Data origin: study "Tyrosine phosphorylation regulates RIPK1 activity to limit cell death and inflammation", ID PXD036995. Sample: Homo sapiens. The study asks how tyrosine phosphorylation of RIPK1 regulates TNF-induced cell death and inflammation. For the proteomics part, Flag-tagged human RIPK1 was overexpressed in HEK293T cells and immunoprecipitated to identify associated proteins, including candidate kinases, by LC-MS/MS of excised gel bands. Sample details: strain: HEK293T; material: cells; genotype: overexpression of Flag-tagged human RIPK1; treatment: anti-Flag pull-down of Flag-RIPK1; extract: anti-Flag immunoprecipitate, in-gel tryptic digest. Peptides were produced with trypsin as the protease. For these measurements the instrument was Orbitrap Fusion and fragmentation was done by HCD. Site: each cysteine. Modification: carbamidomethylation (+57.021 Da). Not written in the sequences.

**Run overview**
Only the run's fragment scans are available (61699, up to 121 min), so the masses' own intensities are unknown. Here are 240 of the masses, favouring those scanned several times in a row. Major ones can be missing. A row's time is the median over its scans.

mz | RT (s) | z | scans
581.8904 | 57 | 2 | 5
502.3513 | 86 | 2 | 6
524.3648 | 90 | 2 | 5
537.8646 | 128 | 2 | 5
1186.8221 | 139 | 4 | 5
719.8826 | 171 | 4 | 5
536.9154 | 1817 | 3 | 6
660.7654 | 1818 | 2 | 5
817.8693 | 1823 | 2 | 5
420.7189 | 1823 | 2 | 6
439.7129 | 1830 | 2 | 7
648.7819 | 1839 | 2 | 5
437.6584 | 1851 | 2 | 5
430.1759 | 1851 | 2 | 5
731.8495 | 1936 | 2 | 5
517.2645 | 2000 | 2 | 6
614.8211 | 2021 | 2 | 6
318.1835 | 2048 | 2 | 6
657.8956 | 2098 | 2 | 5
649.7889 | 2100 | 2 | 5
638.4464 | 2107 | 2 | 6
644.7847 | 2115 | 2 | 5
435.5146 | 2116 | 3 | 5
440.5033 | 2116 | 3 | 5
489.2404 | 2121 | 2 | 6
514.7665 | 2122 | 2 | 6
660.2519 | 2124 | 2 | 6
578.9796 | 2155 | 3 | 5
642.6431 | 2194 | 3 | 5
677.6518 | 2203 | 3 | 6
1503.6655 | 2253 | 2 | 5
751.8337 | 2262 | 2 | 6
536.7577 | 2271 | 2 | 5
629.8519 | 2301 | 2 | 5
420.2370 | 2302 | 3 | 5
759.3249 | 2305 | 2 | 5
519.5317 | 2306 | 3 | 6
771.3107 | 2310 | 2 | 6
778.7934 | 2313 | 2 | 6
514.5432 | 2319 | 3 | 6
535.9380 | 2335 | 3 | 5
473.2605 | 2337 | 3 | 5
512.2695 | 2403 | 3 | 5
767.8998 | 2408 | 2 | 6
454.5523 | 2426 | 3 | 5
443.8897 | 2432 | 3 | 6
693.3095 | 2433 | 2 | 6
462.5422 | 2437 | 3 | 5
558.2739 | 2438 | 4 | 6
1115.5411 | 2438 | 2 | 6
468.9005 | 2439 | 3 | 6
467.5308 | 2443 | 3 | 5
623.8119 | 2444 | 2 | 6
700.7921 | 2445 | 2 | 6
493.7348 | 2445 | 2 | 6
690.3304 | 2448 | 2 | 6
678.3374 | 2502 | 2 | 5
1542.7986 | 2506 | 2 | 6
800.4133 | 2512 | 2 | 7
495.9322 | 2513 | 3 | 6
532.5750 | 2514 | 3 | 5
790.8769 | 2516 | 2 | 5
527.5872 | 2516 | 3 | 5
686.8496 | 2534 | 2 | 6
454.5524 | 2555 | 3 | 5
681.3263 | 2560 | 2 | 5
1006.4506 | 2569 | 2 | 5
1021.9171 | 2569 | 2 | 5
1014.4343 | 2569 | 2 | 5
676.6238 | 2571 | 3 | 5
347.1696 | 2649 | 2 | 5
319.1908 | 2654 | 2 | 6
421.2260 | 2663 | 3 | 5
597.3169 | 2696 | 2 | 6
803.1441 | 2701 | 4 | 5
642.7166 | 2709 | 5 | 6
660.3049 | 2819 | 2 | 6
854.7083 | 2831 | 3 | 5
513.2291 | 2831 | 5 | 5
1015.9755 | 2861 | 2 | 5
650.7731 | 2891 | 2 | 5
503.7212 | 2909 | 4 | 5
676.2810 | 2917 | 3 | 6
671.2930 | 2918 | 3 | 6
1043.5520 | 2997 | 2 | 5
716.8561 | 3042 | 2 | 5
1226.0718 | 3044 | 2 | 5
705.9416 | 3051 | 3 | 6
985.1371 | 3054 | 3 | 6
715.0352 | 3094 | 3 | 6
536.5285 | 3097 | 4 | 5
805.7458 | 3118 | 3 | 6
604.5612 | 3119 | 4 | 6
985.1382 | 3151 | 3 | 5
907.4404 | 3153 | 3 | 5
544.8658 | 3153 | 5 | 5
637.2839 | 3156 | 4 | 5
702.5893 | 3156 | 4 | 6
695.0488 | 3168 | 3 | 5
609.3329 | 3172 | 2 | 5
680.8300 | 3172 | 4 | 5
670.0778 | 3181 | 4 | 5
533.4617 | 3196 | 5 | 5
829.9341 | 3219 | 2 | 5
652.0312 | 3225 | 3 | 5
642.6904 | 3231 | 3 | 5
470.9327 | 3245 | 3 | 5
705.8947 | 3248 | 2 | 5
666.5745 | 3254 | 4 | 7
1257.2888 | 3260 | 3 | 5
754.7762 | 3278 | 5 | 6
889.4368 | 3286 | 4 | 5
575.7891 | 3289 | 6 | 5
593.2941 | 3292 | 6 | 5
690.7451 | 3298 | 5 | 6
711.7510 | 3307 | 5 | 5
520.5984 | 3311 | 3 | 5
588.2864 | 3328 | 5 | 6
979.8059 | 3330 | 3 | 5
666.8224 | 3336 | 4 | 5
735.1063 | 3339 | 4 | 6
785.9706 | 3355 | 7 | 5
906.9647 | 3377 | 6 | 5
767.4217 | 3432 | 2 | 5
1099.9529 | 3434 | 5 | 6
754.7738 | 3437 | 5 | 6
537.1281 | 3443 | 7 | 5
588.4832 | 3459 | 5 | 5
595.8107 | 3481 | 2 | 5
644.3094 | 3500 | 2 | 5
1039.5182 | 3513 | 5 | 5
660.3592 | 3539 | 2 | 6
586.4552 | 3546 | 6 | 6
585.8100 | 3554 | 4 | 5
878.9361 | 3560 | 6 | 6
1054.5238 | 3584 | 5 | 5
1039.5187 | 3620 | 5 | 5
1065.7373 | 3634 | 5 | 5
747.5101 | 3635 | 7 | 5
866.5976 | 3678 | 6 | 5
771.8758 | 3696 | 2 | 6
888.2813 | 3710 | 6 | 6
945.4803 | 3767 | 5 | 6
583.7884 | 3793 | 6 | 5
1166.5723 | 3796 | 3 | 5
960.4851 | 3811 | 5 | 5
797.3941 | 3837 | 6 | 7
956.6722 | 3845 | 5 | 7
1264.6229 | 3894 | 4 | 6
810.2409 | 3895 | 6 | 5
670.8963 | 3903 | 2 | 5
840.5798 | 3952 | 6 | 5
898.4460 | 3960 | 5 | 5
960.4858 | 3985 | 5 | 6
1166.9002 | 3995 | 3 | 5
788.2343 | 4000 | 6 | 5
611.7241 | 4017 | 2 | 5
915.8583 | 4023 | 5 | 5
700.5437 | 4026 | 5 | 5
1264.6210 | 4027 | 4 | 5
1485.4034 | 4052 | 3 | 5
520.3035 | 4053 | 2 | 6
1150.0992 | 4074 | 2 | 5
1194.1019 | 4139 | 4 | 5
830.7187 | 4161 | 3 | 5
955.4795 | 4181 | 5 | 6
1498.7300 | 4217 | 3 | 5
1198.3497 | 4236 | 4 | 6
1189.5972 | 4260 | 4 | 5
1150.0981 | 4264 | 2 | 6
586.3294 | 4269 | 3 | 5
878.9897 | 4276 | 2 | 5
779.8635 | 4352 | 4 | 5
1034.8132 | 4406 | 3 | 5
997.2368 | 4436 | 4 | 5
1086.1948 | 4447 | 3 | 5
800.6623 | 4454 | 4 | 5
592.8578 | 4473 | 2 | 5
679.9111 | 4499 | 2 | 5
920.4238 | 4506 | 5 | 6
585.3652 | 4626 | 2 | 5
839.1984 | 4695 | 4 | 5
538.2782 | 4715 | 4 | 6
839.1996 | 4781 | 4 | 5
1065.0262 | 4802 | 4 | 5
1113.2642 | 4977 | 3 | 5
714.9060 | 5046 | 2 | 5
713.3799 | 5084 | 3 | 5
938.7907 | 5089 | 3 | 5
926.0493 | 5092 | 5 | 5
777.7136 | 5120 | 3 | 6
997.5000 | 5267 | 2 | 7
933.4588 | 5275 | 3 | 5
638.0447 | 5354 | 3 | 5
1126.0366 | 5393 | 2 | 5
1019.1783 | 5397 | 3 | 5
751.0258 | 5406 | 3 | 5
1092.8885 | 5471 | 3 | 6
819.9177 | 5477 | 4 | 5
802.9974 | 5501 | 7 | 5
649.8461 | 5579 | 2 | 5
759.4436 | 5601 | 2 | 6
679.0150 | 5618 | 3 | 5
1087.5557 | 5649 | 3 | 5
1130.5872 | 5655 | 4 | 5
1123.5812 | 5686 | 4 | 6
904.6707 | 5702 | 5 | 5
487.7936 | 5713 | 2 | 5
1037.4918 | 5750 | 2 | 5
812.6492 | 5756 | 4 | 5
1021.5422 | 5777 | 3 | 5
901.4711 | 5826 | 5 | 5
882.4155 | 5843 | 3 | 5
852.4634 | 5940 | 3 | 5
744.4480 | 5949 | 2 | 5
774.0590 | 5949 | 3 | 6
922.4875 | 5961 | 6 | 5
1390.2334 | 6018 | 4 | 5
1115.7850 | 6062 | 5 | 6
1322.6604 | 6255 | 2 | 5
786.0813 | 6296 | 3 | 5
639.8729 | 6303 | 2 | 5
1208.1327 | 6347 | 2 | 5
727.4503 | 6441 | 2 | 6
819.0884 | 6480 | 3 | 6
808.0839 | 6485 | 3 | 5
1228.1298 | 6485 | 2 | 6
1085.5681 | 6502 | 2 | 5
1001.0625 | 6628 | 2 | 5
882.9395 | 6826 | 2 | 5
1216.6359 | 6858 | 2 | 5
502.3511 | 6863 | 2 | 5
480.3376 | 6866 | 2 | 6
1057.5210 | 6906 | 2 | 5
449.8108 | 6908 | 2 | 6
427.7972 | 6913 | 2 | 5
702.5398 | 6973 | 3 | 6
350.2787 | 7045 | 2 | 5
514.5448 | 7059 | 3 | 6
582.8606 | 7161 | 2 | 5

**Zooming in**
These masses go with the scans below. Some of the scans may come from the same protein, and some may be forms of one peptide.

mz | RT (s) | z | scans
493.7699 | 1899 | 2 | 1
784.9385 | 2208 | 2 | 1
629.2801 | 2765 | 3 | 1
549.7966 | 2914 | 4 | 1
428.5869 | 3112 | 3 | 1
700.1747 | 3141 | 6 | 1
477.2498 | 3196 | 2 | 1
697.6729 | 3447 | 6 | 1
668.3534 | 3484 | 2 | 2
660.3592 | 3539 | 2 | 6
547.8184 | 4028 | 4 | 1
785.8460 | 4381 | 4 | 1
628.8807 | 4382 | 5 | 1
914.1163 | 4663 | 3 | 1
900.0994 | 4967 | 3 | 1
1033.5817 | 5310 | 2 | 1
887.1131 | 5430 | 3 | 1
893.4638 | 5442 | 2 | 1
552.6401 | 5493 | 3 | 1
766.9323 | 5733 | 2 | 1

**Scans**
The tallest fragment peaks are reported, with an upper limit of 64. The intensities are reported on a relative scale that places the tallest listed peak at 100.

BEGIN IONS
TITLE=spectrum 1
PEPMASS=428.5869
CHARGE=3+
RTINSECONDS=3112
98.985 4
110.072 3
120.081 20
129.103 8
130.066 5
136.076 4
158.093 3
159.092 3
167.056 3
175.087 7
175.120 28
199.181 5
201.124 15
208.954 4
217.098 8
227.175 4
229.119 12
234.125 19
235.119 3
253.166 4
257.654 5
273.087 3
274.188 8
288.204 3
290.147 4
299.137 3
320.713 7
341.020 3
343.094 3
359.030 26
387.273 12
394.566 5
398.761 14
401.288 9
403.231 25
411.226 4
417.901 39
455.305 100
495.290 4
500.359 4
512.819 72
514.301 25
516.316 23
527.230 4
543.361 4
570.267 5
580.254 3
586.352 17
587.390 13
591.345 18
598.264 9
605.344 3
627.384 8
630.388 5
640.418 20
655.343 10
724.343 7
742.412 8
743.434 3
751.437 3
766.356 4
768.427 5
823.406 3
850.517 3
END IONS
Proposed peptide: DIKPSNILLDR 99%
Protein: Dual specificity mitogen-activated protein kinase kinase 4 (MAP2K4, P45985)
Assigned peaks: {"175.120": "y1", "403.231": "y3", "516.316": "y4", "201.124": "a2", "229.119": "b2", "655.343": "b6", "768.427": "b7", "290.147": "y2", "158.093": "y1-NH3"}

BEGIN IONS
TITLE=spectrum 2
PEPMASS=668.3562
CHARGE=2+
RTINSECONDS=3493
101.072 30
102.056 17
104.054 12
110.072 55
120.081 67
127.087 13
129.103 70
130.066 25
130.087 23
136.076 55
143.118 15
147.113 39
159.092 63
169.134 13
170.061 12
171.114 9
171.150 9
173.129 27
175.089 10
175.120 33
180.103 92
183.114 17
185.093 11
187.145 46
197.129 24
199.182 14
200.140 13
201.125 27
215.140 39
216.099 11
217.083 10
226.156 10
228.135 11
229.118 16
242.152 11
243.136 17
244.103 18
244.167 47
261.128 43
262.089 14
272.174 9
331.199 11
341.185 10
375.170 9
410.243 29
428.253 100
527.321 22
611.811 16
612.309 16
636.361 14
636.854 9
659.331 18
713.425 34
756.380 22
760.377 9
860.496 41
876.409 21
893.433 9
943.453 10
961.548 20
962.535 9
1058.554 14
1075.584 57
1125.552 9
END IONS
Proposed peptide: IM[Oxidation]NTFSVVPSPK 99%
Protein: Tubulin beta chain (TUBB, P07437) (or a close relative)
Assigned peaks: {"428.253": "y4", "129.103": "y1-H2O", "120.081": "Imm-F", "1075.584": "y10", "244.167": "y2", "261.128": "b2", "860.496": "y8", "147.113": "y1", "713.425": "y7", "410.243": "y4-H2O", "197.129": "b2-CH4SO", "130.087": "y1-NH3", "527.321": "y5", "961.548": "y9", "612.309": "y11++ isotope", "611.811": "y11++", "1058.554": "y10-NH3", "636.361": "p-CH4SO++", "104.054": "Imm-M", "331.199": "y3", "226.156": "y2-H2O", "375.170": "b3"}

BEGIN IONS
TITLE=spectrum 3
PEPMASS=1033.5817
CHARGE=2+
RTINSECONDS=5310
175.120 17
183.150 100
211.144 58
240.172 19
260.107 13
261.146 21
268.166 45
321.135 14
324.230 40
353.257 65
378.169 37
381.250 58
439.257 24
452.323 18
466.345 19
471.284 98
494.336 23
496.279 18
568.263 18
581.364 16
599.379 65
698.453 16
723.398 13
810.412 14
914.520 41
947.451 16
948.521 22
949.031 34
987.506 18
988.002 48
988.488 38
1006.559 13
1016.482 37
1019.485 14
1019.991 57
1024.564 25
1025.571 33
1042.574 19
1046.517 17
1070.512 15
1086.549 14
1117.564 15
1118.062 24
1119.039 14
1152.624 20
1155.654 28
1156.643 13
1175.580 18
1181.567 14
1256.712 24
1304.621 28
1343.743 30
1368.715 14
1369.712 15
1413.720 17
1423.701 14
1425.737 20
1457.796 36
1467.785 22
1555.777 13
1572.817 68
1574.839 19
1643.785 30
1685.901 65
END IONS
Proposed peptide: IGPILDNSTLQSEVKPILE 99%
Protein: Serine/threonine-protein phosphatase 2A 65 kDa regulatory subunit A alpha isoform (PPP2R1A, P30153)
Assigned peaks: {"183.150": "internal-PI-CO", "471.284": "y4", "1572.817": "y14", "1685.901": "y15", "353.257": "a4", "599.379": "y5", "381.250": "b4", "211.144": "internal-PI", "268.166": "b3", "914.520": "y8", "324.230": "internal-PIL", "1457.796": "y13", "1025.571": "y9-NH3", "1343.743": "y12", "1155.654": "y10", "1024.564": "b10", "439.257": "internal-PILD", "1256.712": "y11", "494.336": "b5", "948.521": "y17++", "1467.785": "b14", "261.146": "y2", "1152.624": "b11", "1042.574": "y9", "240.172": "a3", "452.323": "internal-KPIL", "581.364": "y5-H2O", "698.453": "y6", "1369.712": "b13 isotope", "1368.715": "b13", "1555.777": "y14-NH3", "1006.559": "b10-H2O", "723.398": "b7"}

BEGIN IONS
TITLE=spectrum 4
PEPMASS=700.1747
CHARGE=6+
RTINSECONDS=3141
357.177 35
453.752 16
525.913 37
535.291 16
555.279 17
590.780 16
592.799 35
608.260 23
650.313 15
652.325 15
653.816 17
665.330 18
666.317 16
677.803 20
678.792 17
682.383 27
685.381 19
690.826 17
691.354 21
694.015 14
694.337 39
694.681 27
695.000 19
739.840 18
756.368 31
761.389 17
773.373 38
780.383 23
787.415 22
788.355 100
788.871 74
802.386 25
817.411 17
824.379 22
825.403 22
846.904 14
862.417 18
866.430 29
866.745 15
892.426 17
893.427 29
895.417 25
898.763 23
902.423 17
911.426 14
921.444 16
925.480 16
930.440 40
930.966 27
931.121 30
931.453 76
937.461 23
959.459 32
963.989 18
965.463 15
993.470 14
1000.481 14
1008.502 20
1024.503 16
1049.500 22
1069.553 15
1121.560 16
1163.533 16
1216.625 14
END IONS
Proposed peptide: QDLPGDPAKEEPQPPPQHHVLYFPGDVQNYHEIM[Oxidation]TR 90%
Protein: Mitochondrial protein C2orf69 (C2orf69, Q8N8R5)
Assigned peaks: {"788.355": "y13++", "931.453": "y23+++ isotope", "694.337": "b13-H2O++", "525.913": "y13+++", "357.177": "b3", "756.368": "y13-CH4SO++", "931.121": "y23+++", "866.430": "y21+++", "802.386": "y6", "898.763": "y22+++", "608.260": "b6-H2O", "1049.500": "y17++", "825.403": "b22+++", "739.840": "y12++", "665.330": "y5", "653.816": "y10++", "555.279": "internal-PAKEE", "590.780": "b11++", "1163.533": "b11-NH3", "965.463": "y7"}

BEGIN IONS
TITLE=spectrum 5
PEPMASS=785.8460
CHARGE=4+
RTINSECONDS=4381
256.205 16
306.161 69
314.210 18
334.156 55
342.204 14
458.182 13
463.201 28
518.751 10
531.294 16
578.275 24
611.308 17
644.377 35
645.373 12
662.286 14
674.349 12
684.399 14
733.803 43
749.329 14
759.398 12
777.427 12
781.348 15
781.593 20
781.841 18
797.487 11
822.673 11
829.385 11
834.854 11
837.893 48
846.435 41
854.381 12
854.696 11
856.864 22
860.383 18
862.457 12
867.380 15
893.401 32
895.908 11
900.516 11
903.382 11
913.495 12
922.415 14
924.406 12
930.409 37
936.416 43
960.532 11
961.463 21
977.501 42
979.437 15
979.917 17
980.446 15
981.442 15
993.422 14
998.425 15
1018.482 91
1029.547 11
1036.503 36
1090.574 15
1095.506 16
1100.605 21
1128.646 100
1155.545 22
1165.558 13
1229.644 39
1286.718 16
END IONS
Proposed peptide: FWEVISDEHGIDPTGTYHGDSDLQLDR with a calcium ion in place of two protons (+37.947 Da); the site is not settled 90%
Protein: Tubulin beta chain (TUBB, P07437)
Assigned peaks: {"1018.482": "y9", "306.161": "a2", "334.156": "b2", "837.893": "y15++", "733.803": "b12++", "936.416": "y25+++", "846.435": "y7", "644.377": "y5", "893.401": "y24+++", "463.201": "b3", "578.275": "y10++", "1155.545": "y10", "961.463": "y8", "781.593": "p-NH3++++", "781.841": "p-NH3++++ isotope", "860.383": "y23+++", "531.294": "y4", "998.425": "y26+++", "980.446": "y18++", "781.348": "p-H2O++++", "342.204": "internal-EVI", "993.422": "b17++", "759.398": "y6", "822.673": "y22+++", "829.385": "y15-NH3++"}

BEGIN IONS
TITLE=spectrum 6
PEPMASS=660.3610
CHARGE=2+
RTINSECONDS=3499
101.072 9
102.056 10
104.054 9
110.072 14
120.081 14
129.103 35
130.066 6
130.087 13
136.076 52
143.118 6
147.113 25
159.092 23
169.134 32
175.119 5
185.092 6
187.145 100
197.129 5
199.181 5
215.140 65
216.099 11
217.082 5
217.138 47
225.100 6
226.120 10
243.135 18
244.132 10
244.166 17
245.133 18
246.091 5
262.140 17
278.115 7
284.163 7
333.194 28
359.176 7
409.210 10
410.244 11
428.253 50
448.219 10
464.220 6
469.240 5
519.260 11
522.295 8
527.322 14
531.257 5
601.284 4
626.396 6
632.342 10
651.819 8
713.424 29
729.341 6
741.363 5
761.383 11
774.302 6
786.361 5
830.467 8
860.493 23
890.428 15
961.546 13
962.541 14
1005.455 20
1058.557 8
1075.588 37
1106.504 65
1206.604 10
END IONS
Against scan 2, this peptide measures about 15.99 Da lighter. Recurring here: that scan's y1, y2, y4, y5, y7, y8, y9 and y10. Shifted by that mass: scan 2's b2 to 245.133, b3 to 359.176.
Proposed peptide: IMNTFSVVPSPK 99%
Protein: Tubulin beta chain (TUBB, P07437) (or a close relative)
Assigned peaks: {"428.253": "y4", "217.138": "a2", "1075.588": "y10", "129.103": "y1-H2O", "713.424": "y7", "147.113": "y1", "860.493": "y8", "245.133": "b2", "244.166": "y2", "527.322": "y5", "962.541": "y9 isotope", "120.081": "Imm-F", "130.087": "y1-NH3", "961.546": "y9", "410.244": "y4-H2O", "104.054": "Imm-M", "1058.557": "y10-NH3", "284.163": "internal-VPS", "359.176": "b3", "626.396": "y6"}
Apparently also in the isolation window: TLTDEELADWK, 2+, precursor 660.82. Ions: b2 215.140, y2 333.194, y3 448.219, y4 519.260, y5 632.342, y6 761.383, y7 890.428, y8 1005.455, y9 1106.504

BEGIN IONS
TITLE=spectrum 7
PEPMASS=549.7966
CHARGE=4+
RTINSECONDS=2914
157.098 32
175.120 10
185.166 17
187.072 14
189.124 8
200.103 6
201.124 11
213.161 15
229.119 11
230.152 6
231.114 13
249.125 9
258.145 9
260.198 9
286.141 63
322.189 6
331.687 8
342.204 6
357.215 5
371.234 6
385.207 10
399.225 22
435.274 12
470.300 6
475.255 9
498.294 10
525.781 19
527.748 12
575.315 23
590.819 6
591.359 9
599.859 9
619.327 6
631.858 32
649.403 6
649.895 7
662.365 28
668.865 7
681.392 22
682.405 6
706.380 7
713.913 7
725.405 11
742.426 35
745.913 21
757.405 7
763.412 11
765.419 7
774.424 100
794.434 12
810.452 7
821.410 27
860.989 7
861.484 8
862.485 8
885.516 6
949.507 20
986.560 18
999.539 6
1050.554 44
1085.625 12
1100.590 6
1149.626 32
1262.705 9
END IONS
Proposed peptide: EFAQTGIIVHTHVTPYQVR 90%
Protein: Mitochondrial protein C2orf69 (C2orf69, Q8N8R5)
Assigned peaks: {"662.365": "y5", "763.412": "y6", "725.405": "y12++", "175.120": "y1", "249.125": "a2", "331.687": "y5++", "862.485": "y7", "861.484": "y15++ isotope", "668.865": "y11++", "810.452": "y14++", "860.989": "y15++", "999.539": "y8", "1100.590": "y9", "619.327": "y10++"}

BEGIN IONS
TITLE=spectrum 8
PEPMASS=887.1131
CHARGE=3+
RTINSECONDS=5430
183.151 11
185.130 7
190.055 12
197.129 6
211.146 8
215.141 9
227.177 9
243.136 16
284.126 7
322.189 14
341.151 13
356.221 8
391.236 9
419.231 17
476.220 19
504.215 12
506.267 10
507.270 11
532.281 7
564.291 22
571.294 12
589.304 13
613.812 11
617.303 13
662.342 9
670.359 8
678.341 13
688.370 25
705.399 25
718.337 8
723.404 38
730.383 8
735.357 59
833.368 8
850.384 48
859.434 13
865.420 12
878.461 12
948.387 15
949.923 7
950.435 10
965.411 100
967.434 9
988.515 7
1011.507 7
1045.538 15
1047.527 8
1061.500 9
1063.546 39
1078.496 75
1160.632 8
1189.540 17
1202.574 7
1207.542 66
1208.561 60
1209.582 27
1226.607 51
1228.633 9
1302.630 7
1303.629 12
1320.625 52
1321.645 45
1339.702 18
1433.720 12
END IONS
Proposed peptide: QPPLSTVPADGYILELDDGNGGQFR 99%
Protein: E3 ubiquitin-protein ligase TRIM9 (TRIM9, Q9C026)
Assigned peaks: {"965.411": "y9", "1078.496": "y10", "1207.542": "y11", "735.357": "y7", "1320.625": "y12", "1226.607": "b12", "850.384": "y8", "1063.546": "b11", "723.404": "b7", "1209.582": "b12-NH3", "705.399": "b7-H2O", "564.291": "y5", "1339.702": "b13", "419.231": "b4-NH3", "1189.540": "y11-H2O", "243.136": "internal-LE", "948.387": "y9-NH3", "1045.538": "b11-H2O", "322.189": "y2", "678.341": "y6", "504.215": "internal-PADGY", "1433.720": "y13", "183.151": "internal-PL-CO", "507.270": "y4", "506.267": "b5-NH3", "215.141": "internal-LE-CO", "227.177": "internal-IL", "356.221": "internal-ILE", "718.337": "y7-NH3", "211.146": "internal-PL", "284.126": "internal-PAD", "988.515": "b10-H2O", "197.129": "internal-VP"}

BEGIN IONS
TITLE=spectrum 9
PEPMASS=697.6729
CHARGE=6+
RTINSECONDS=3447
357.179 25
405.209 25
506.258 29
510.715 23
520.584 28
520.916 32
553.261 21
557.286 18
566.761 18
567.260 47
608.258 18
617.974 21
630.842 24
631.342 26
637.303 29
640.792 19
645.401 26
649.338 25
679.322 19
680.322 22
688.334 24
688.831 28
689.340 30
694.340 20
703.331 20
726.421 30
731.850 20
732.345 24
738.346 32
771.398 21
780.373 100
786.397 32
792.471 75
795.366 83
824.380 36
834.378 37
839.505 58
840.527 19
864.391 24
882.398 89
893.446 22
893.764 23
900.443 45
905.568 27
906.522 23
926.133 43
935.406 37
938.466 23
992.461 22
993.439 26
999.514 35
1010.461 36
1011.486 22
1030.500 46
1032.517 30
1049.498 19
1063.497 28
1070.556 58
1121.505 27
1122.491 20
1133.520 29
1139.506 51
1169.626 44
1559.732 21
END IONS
Proposed peptide: QDLPGDPAKEEPQPPPQHHVLYFPGDVQNYHEIMTR isolated at M+1 20% / QDLPGDPAKEEPQ[Deamidated]PPPQHHVLYFPGDVQNYHEIMTR 15% / QDLPGDPAKEEPQPPPQ[Deamidated]HHVLYFPGDVQNYHEIMTR 10% / Q[Deamidated]DLPGDPAKEEPQPPPQHHVLYFPGDVQNYHEIMTR 5% / another sequence or form 50%
Protein: Mitochondrial protein C2orf69 (C2orf69, Q8N8R5), if the peptide is right
Assigned peaks under the best match: {"780.373": "y13++", "520.916": "y13+++ isotope", "786.397": "y6", "1032.517": "y17-H2O++", "637.303": "y10-NH3++", "1063.497": "y8", "520.584": "y13+++", "357.179": "b3", "649.338": "y5", "893.446": "y22+++", "1559.732": "y13", "731.850": "y12++", "703.331": "b13++", "694.340": "b13-H2O++", "557.286": "internal-PPPQH"}

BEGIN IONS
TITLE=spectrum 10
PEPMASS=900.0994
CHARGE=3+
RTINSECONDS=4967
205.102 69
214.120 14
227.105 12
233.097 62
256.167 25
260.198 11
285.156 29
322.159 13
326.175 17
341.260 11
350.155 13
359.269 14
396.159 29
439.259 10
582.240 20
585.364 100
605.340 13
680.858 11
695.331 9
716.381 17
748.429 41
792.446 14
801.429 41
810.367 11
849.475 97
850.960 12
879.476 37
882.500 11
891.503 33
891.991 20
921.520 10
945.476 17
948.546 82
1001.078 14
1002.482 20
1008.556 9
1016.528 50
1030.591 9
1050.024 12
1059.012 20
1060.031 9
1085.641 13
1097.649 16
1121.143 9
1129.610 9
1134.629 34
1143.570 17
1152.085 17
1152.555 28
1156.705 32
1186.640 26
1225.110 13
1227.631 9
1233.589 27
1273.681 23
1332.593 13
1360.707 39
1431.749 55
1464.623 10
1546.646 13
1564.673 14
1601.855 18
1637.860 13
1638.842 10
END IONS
Proposed peptide: TMYWLDGGHSGGSNTWVTYPEVLK 90%
Protein: Mitochondrial protein C2orf69 (C2orf69, Q8N8R5)
Assigned peaks: {"585.364": "y5", "849.475": "y7", "948.546": "y8", "205.102": "a2", "233.097": "b2", "748.429": "y6", "1134.629": "y9", "396.159": "b3", "1233.589": "y22++", "1002.482": "y19++", "582.240": "b4", "326.175": "internal-PEV", "359.269": "y3", "1564.673": "b15", "350.155": "internal-YW", "322.159": "internal-YW-CO", "1546.646": "b15-H2O", "227.105": "internal-PE", "1050.024": "y20-H2O++", "260.198": "y2", "439.259": "internal-PEVL", "695.331": "b5"}

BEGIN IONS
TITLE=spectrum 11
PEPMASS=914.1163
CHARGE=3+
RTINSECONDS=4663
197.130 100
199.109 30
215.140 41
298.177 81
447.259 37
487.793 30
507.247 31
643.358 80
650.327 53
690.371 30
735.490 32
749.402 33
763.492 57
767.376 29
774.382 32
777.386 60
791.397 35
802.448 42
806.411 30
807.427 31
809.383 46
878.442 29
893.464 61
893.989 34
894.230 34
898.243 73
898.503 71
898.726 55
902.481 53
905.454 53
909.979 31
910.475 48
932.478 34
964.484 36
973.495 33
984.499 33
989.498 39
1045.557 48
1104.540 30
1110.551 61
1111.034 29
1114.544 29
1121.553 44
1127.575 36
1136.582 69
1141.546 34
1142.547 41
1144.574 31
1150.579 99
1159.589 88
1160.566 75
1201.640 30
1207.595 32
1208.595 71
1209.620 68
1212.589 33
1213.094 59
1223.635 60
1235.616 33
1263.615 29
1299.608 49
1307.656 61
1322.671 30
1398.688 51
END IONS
Proposed peptide: LTTPTYGDLNH[Oxidation]LVSATM[Oxidation]SGVTTCLR 25% / LTTP[Oxidation]TYGDLNHLVSATM[Oxidation]SGVTTCLR 15% / another sequence or form 60%
The site of the modification is ambiguous.
Protein: Tubulin beta chain (TUBB, P07437) (or a close relative), if the peptide is right
Assigned peaks under the best match: {"197.130": "b2-H2O", "298.177": "b3-H2O", "893.464": "y8", "1213.094": "y22++", "650.327": "y5", "1398.688": "y13", "1299.608": "y12", "1142.547": "y10 isotope", "215.140": "b2", "791.397": "b15-H2O++", "1141.546": "y10", "1212.589": "y11", "749.402": "y6", "1235.616": "y12-CH4SO", "806.411": "y7", "1263.615": "y23++"}

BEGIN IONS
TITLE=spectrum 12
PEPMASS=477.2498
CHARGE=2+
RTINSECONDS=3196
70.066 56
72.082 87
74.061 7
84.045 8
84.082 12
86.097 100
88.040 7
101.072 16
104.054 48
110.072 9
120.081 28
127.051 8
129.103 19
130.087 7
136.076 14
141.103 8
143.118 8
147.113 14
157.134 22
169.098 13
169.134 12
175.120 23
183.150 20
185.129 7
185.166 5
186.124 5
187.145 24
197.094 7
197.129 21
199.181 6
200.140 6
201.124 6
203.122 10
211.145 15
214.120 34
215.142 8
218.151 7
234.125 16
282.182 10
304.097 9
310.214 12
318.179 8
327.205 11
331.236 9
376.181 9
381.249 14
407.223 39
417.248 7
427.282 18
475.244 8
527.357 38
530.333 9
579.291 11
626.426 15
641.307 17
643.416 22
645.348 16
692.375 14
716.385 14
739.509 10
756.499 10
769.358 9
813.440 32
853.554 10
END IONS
Proposed peptide: ALQGFFDR 90%
Protein: Kanadaptin (SLC4A1AP, Q9BWU0)
Assigned peaks: {"86.097": "Imm-L/I", "120.081": "Imm-F", "175.120": "y1", "157.134": "a2", "641.307": "y5", "101.072": "Imm-Q", "769.358": "y6", "376.181": "y6-H2O++", "84.045": "Imm-Q-NH3", "88.040": "Imm-D", "185.129": "b2"}

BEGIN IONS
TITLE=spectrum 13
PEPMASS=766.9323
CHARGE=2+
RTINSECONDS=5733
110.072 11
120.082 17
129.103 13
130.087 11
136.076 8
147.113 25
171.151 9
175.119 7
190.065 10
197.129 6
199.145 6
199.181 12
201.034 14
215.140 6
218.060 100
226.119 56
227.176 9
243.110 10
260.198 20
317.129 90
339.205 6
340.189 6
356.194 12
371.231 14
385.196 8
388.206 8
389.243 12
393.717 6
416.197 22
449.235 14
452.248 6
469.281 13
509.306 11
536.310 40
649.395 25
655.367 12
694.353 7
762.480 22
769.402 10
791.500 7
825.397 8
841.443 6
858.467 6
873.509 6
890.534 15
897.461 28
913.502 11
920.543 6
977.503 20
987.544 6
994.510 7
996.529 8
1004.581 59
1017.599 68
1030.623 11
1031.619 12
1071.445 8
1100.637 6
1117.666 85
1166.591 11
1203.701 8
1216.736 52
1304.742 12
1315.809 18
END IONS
Proposed peptide: GCVVLNQLLFELK 99%
Protein: Mitochondrial protein C2orf69 (C2orf69, Q8N8R5)
Assigned peaks: {"218.060": "b2", "317.129": "b3", "1117.666": "y9", "1004.581": "y8", "1216.736": "y10", "536.310": "y4", "147.113": "y1", "649.395": "y5", "762.480": "y6", "416.197": "b4", "260.198": "y2", "1315.809": "y11", "120.082": "Imm-F", "890.534": "y7", "371.231": "y3-H2O", "129.103": "y1-H2O", "469.281": "internal-LNQL", "356.194": "internal-LNQ", "389.243": "y3", "199.181": "internal-LL-CO", "130.087": "y1-NH3", "243.110": "internal-NQ", "190.065": "a2", "171.151": "internal-VV-CO", "227.176": "internal-LL", "388.206": "a4", "873.509": "y7-NH3", "199.145": "internal-VV", "1100.637": "y9-NH3"}
Apparently also in the isolation window: IHGFTVNQVTSVPELFLTAVK, 3+, precursor 767.43. Ions: b7 769.402, y7 791.500, b8 897.461, y8 920.543, b9 996.529, y9 1017.599, y11 1203.701

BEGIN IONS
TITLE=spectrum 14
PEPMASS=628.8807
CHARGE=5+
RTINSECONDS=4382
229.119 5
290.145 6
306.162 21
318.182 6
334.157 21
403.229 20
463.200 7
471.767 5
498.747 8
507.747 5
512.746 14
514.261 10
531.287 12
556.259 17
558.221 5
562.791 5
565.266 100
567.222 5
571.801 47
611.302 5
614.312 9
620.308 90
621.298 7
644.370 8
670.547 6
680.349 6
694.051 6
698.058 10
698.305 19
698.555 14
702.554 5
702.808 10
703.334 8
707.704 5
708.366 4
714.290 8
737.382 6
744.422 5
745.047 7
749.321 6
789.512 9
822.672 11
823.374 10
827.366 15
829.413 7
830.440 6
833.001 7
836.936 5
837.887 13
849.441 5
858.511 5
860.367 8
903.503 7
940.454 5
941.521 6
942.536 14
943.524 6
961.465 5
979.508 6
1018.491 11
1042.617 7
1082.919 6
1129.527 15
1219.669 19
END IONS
Proposed peptide: FWEVISDEHGIDPTGTYHGDSDLQLDR, carrying a calcium ion in place of two protons (+37.947 Da) at an undetermined site 40% / another sequence or form 60%
Protein: Tubulin beta chain (TUBB, P07437), if the peptide is right
Assigned peaks: {"306.162": "a2", "334.157": "b2", "403.229": "y3", "837.887": "y15++", "531.287": "y4", "822.672": "y22+++", "1018.491": "y9", "514.261": "y4-NH3", "860.367": "y23+++", "644.370": "y5", "829.413": "y7-NH3", "833.001": "b22+++", "463.200": "b3", "290.145": "y2", "961.465": "y8"}

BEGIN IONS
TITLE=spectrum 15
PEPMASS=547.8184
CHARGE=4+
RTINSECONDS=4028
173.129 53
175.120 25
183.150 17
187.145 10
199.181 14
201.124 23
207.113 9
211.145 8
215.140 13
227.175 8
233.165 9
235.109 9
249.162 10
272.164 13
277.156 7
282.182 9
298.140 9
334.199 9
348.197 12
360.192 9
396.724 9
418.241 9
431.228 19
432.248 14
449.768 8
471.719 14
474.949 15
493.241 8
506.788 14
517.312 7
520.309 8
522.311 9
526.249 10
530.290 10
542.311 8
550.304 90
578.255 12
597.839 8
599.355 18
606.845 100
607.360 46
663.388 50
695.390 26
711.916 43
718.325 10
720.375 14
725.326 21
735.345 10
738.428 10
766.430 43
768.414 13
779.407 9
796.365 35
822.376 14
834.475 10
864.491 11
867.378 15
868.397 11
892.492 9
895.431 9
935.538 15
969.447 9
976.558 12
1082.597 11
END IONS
Proposed peptide: APLHYLAPLLSNLSQRPAAR 90%
Protein: Protein HGH1 homolog (HGH1, Q9BTY7)
Assigned peaks: {"606.845": "y11++", "550.304": "y10++", "663.388": "y12++", "766.430": "b7", "711.916": "y13++", "695.390": "b6", "175.120": "y1", "183.150": "internal-PL-CO", "474.949": "y13+++", "506.788": "y9++", "199.181": "internal-LL-CO", "432.248": "b8++", "768.414": "y7-NH3", "348.197": "b6++", "976.558": "b9", "738.428": "y14-H2O++", "249.162": "internal-YL-CO", "282.182": "b3", "211.145": "internal-PL", "227.175": "internal-LL", "597.839": "y11-H2O++", "449.768": "y8++", "277.156": "internal-YL"}
Apparently also in the isolation window: SLNNQFASFIDKVR, 3+, precursor 546.96. Ions: b2 201.124, y4 517.312, y7 864.491, y8 935.538, y9 1082.597

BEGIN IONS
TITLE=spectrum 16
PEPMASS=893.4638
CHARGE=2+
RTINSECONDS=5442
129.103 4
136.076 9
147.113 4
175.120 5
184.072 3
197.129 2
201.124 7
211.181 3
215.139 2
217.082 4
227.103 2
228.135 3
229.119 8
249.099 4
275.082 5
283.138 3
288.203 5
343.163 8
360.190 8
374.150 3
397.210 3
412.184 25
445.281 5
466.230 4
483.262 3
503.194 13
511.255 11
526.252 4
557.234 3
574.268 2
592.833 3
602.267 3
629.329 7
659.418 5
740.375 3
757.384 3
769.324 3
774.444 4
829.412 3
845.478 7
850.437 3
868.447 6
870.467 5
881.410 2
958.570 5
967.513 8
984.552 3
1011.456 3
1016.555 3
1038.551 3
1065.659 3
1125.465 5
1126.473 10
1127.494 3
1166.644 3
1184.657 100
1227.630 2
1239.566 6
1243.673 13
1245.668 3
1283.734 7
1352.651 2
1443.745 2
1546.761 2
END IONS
Proposed peptide: DLNCVPEIADTLGAVAK 99%
Protein: Protein arginine N-methyltransferase 5 (PRMT5, O14744)
Assigned peaks: {"1184.657": "y12", "503.194": "b4", "343.163": "b3", "229.119": "b2", "845.478": "y9", "1283.734": "y13", "201.124": "a2", "275.082": "internal-NC", "445.281": "y5", "958.570": "y10", "659.418": "y7", "129.103": "y1-H2O", "774.444": "y8", "147.113": "y1", "526.252": "internal-PEIAD", "217.082": "internal-DT", "1166.644": "y12-H2O", "592.833": "y12++", "1127.494": "b10", "602.267": "b5", "374.150": "internal-NCV", "228.135": "internal-LN", "1443.745": "y14", "197.129": "internal-VP", "574.268": "a5", "227.103": "internal-PE", "215.139": "internal-TL"}

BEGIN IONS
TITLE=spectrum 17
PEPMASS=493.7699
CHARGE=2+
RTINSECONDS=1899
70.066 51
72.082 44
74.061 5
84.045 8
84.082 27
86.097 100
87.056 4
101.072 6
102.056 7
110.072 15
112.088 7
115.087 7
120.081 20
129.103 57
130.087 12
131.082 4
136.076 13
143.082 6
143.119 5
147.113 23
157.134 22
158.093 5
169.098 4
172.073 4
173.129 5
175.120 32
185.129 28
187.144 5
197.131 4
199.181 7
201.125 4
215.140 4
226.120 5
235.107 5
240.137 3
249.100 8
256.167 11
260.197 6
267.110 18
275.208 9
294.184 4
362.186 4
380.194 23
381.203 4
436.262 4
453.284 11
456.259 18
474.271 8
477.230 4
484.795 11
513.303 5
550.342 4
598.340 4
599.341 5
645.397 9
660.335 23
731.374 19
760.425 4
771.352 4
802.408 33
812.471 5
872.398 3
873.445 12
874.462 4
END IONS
Proposed peptide: LAAAGEGLER 99%
Protein: Mitochondrial protein C2orf69 (C2orf69, Q8N8R5)
Assigned peaks: {"86.097": "Imm-L/I", "802.408": "y8", "175.120": "y1", "185.129": "b2", "660.335": "y6", "157.134": "a2", "731.374": "y7", "456.259": "y4-H2O", "873.445": "y9", "256.167": "b3", "474.271": "y4", "84.045": "Imm-E-H2O", "102.056": "Imm-E", "112.088": "Imm-R-NH3", "158.093": "y1-NH3"}

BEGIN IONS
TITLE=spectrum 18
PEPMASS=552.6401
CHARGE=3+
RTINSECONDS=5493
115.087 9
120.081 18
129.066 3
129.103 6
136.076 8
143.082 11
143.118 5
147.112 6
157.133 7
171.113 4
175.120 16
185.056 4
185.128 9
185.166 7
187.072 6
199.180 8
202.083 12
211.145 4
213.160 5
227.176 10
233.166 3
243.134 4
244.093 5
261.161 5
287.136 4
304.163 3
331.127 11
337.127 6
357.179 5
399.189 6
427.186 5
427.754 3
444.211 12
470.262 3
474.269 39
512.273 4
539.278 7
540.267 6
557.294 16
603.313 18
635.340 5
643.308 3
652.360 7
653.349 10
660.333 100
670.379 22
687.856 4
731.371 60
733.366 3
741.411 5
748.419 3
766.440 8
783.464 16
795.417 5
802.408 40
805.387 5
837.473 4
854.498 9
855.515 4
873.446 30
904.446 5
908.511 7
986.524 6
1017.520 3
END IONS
Relative to scan 17, this peptide measures about 669.37 Da heavier. Recurring here: scan 17's y1, y4, y6, y7, y8 and y9. Shifted by that mass: that scan's b2 to 854.498 (b8 here).
Proposed peptide: SNELLLLAAAGEGLER 99%
Protein: Mitochondrial protein C2orf69 (C2orf69, Q8N8R5)
Assigned peaks: {"660.333": "y6", "731.371": "y7", "802.408": "y8", "474.269": "y4", "873.446": "y9", "670.379": "b6", "603.313": "y5", "175.120": "y1", "557.294": "b5", "783.464": "b7", "444.211": "b4", "202.083": "b2", "331.127": "b3", "143.082": "internal-AA", "653.349": "b6-NH3", "227.176": "internal-LL", "185.128": "internal-LA", "854.498": "b8", "115.087": "internal-AA-CO", "199.180": "internal-LL-CO", "766.440": "b7-NH3", "908.511": "b9-NH3", "157.133": "internal-LA-CO", "986.524": "y10", "187.072": "internal-GE", "540.267": "b5-NH3", "357.179": "internal-NEL", "143.118": "internal-GL-CO", "244.093": "internal-NE", "427.186": "b4-NH3", "171.113": "internal-GL", "243.134": "internal-EL", "837.473": "b8-NH3", "287.136": "y2-NH3", "185.056": "b2-NH3", "470.262": "internal-NELL", "643.308": "y6-NH3", "304.163": "y2", "129.066": "internal-AG"}

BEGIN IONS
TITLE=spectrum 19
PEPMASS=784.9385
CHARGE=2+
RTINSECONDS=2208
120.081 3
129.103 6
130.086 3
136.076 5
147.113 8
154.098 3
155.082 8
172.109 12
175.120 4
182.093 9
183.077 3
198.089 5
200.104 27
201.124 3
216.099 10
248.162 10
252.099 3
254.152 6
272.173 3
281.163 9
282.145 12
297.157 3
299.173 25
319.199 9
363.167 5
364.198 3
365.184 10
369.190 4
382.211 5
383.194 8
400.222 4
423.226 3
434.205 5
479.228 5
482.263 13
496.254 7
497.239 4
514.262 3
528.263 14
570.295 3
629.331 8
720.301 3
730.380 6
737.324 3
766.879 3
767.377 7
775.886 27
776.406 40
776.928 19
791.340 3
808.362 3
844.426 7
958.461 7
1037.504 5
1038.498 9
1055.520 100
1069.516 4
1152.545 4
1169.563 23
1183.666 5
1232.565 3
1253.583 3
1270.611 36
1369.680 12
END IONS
Proposed peptide: RVLIEDLCAINPR 90%
Protein: Tudor domain-containing protein 15 (TDRD15, B5MCY1)
Assigned peaks: {"776.406": "p-NH3++", "482.263": "y4-NH3", "958.461": "y8", "730.380": "y6", "1183.666": "b10", "369.190": "y3-NH3", "175.120": "y1", "1069.516": "y9-H2O", "272.173": "y2"}

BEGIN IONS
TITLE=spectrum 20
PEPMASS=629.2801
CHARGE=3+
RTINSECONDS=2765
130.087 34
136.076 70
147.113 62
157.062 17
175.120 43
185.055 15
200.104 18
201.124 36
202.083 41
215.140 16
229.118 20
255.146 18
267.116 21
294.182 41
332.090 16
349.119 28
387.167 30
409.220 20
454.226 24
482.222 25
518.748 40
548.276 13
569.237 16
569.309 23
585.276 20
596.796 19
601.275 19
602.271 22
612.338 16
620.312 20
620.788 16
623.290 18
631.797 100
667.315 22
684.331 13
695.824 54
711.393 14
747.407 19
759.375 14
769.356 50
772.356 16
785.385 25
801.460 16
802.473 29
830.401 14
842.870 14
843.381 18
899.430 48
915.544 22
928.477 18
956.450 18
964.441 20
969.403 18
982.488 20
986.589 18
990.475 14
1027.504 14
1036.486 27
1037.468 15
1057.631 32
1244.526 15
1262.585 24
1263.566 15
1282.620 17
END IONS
Proposed peptide: SNM[Oxidation]FGAPEHNTDFGAFK 99%
Protein: Mitochondrial protein C2orf69 (C2orf69, Q8N8R5)
Assigned peaks: {"631.797": "y11++", "147.113": "y1", "695.824": "y13++", "769.356": "y14++", "899.430": "y8", "294.182": "y2", "202.083": "b2", "518.748": "y9++", "130.087": "y1-NH3", "349.119": "b3", "1036.486": "y9", "785.385": "y7", "1262.585": "y11", "569.309": "y5", "667.315": "y12++", "332.090": "b3-NH3", "185.055": "b2-NH3", "842.870": "y15++", "684.331": "y6"}

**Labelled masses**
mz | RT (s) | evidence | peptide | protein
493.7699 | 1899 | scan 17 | LAAAGEGLER | C2orf69
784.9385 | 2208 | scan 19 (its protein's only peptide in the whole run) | RVLIEDLCAINPR | TDRD15 (rests on one peptide)
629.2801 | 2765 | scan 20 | SNM[Oxidation]FGAPEHNTDFGAFK | C2orf69
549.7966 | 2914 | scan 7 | EFAQTGIIVHTHVTPYQVR | C2orf69
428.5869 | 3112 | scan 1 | DIKPSNILLDR | MAP2K4
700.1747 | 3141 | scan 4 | QDLPGDPAKEEPQPPPQHHVLYFPGDVQNYHEIM[Oxidation]TR | C2orf69
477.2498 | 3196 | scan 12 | ALQGFFDR | SLC4A1AP
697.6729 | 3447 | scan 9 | QDLPGDPAKEEPQPPPQHHVLYFPGDVQNYHEIMTR isolated at M+1 (only a guess) | C2orf69, if the peptide is right
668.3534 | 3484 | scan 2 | IM[Oxidation]NTFSVVPSPK | TUBB (or a close relative)
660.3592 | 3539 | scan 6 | IMNTFSVVPSPK | TUBB (or a close relative)
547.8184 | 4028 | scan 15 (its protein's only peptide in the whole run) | APLHYLAPLLSNLSQRPAAR | HGH1 (rests on one peptide)
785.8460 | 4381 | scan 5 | FWEVISDEHGIDPTGTYHGDSDLQLDR with a calcium ion in place of two protons (+37.947 Da); the site is not settled | TUBB
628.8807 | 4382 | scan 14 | FWEVISDEHGIDPTGTYHGDSDLQLDR with a calcium ion in place of two protons (+37.947 Da) (unlocalised) (only a guess) | TUBB, if the peptide is right
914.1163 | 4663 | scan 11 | LTTPTYGDLNH[Oxidation]LVSATM[Oxidation]SGVTTCLR (only a guess) | TUBB (or a close relative), if the peptide is right
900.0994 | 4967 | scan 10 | TMYWLDGGHSGGSNTWVTYPEVLK | C2orf69
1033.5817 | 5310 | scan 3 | IGPILDNSTLQSEVKPILE | PPP2R1A
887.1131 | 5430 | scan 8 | QPPLSTVPADGYILELDDGNGGQFR | TRIM9
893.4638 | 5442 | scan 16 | DLNCVPEIADTLGAVAK | PRMT5
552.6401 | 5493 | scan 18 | SNELLLLAAAGEGLER | C2orf69
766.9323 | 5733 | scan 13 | GCVVLNQLLFELK | C2orf69

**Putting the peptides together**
- Scans 2, 5 and 6: 2 peptides of Tubulin beta chain (TUBB, P07437). These scans cover residues 20-46 and 163-174 of its 444 residues. 1 of the peptides could also come from a close relative. Scans 11 and 14 may belong here too.
- Scans 4, 7, 10, 13, 17, 18 and 20: 7 peptides of Mitochondrial protein C2orf69 (C2orf69, Q8N8R5). These scans cover residues 68-119, 169-185, 266-278 and 295-337 of its 385 residues. Scan 9 may belong here too.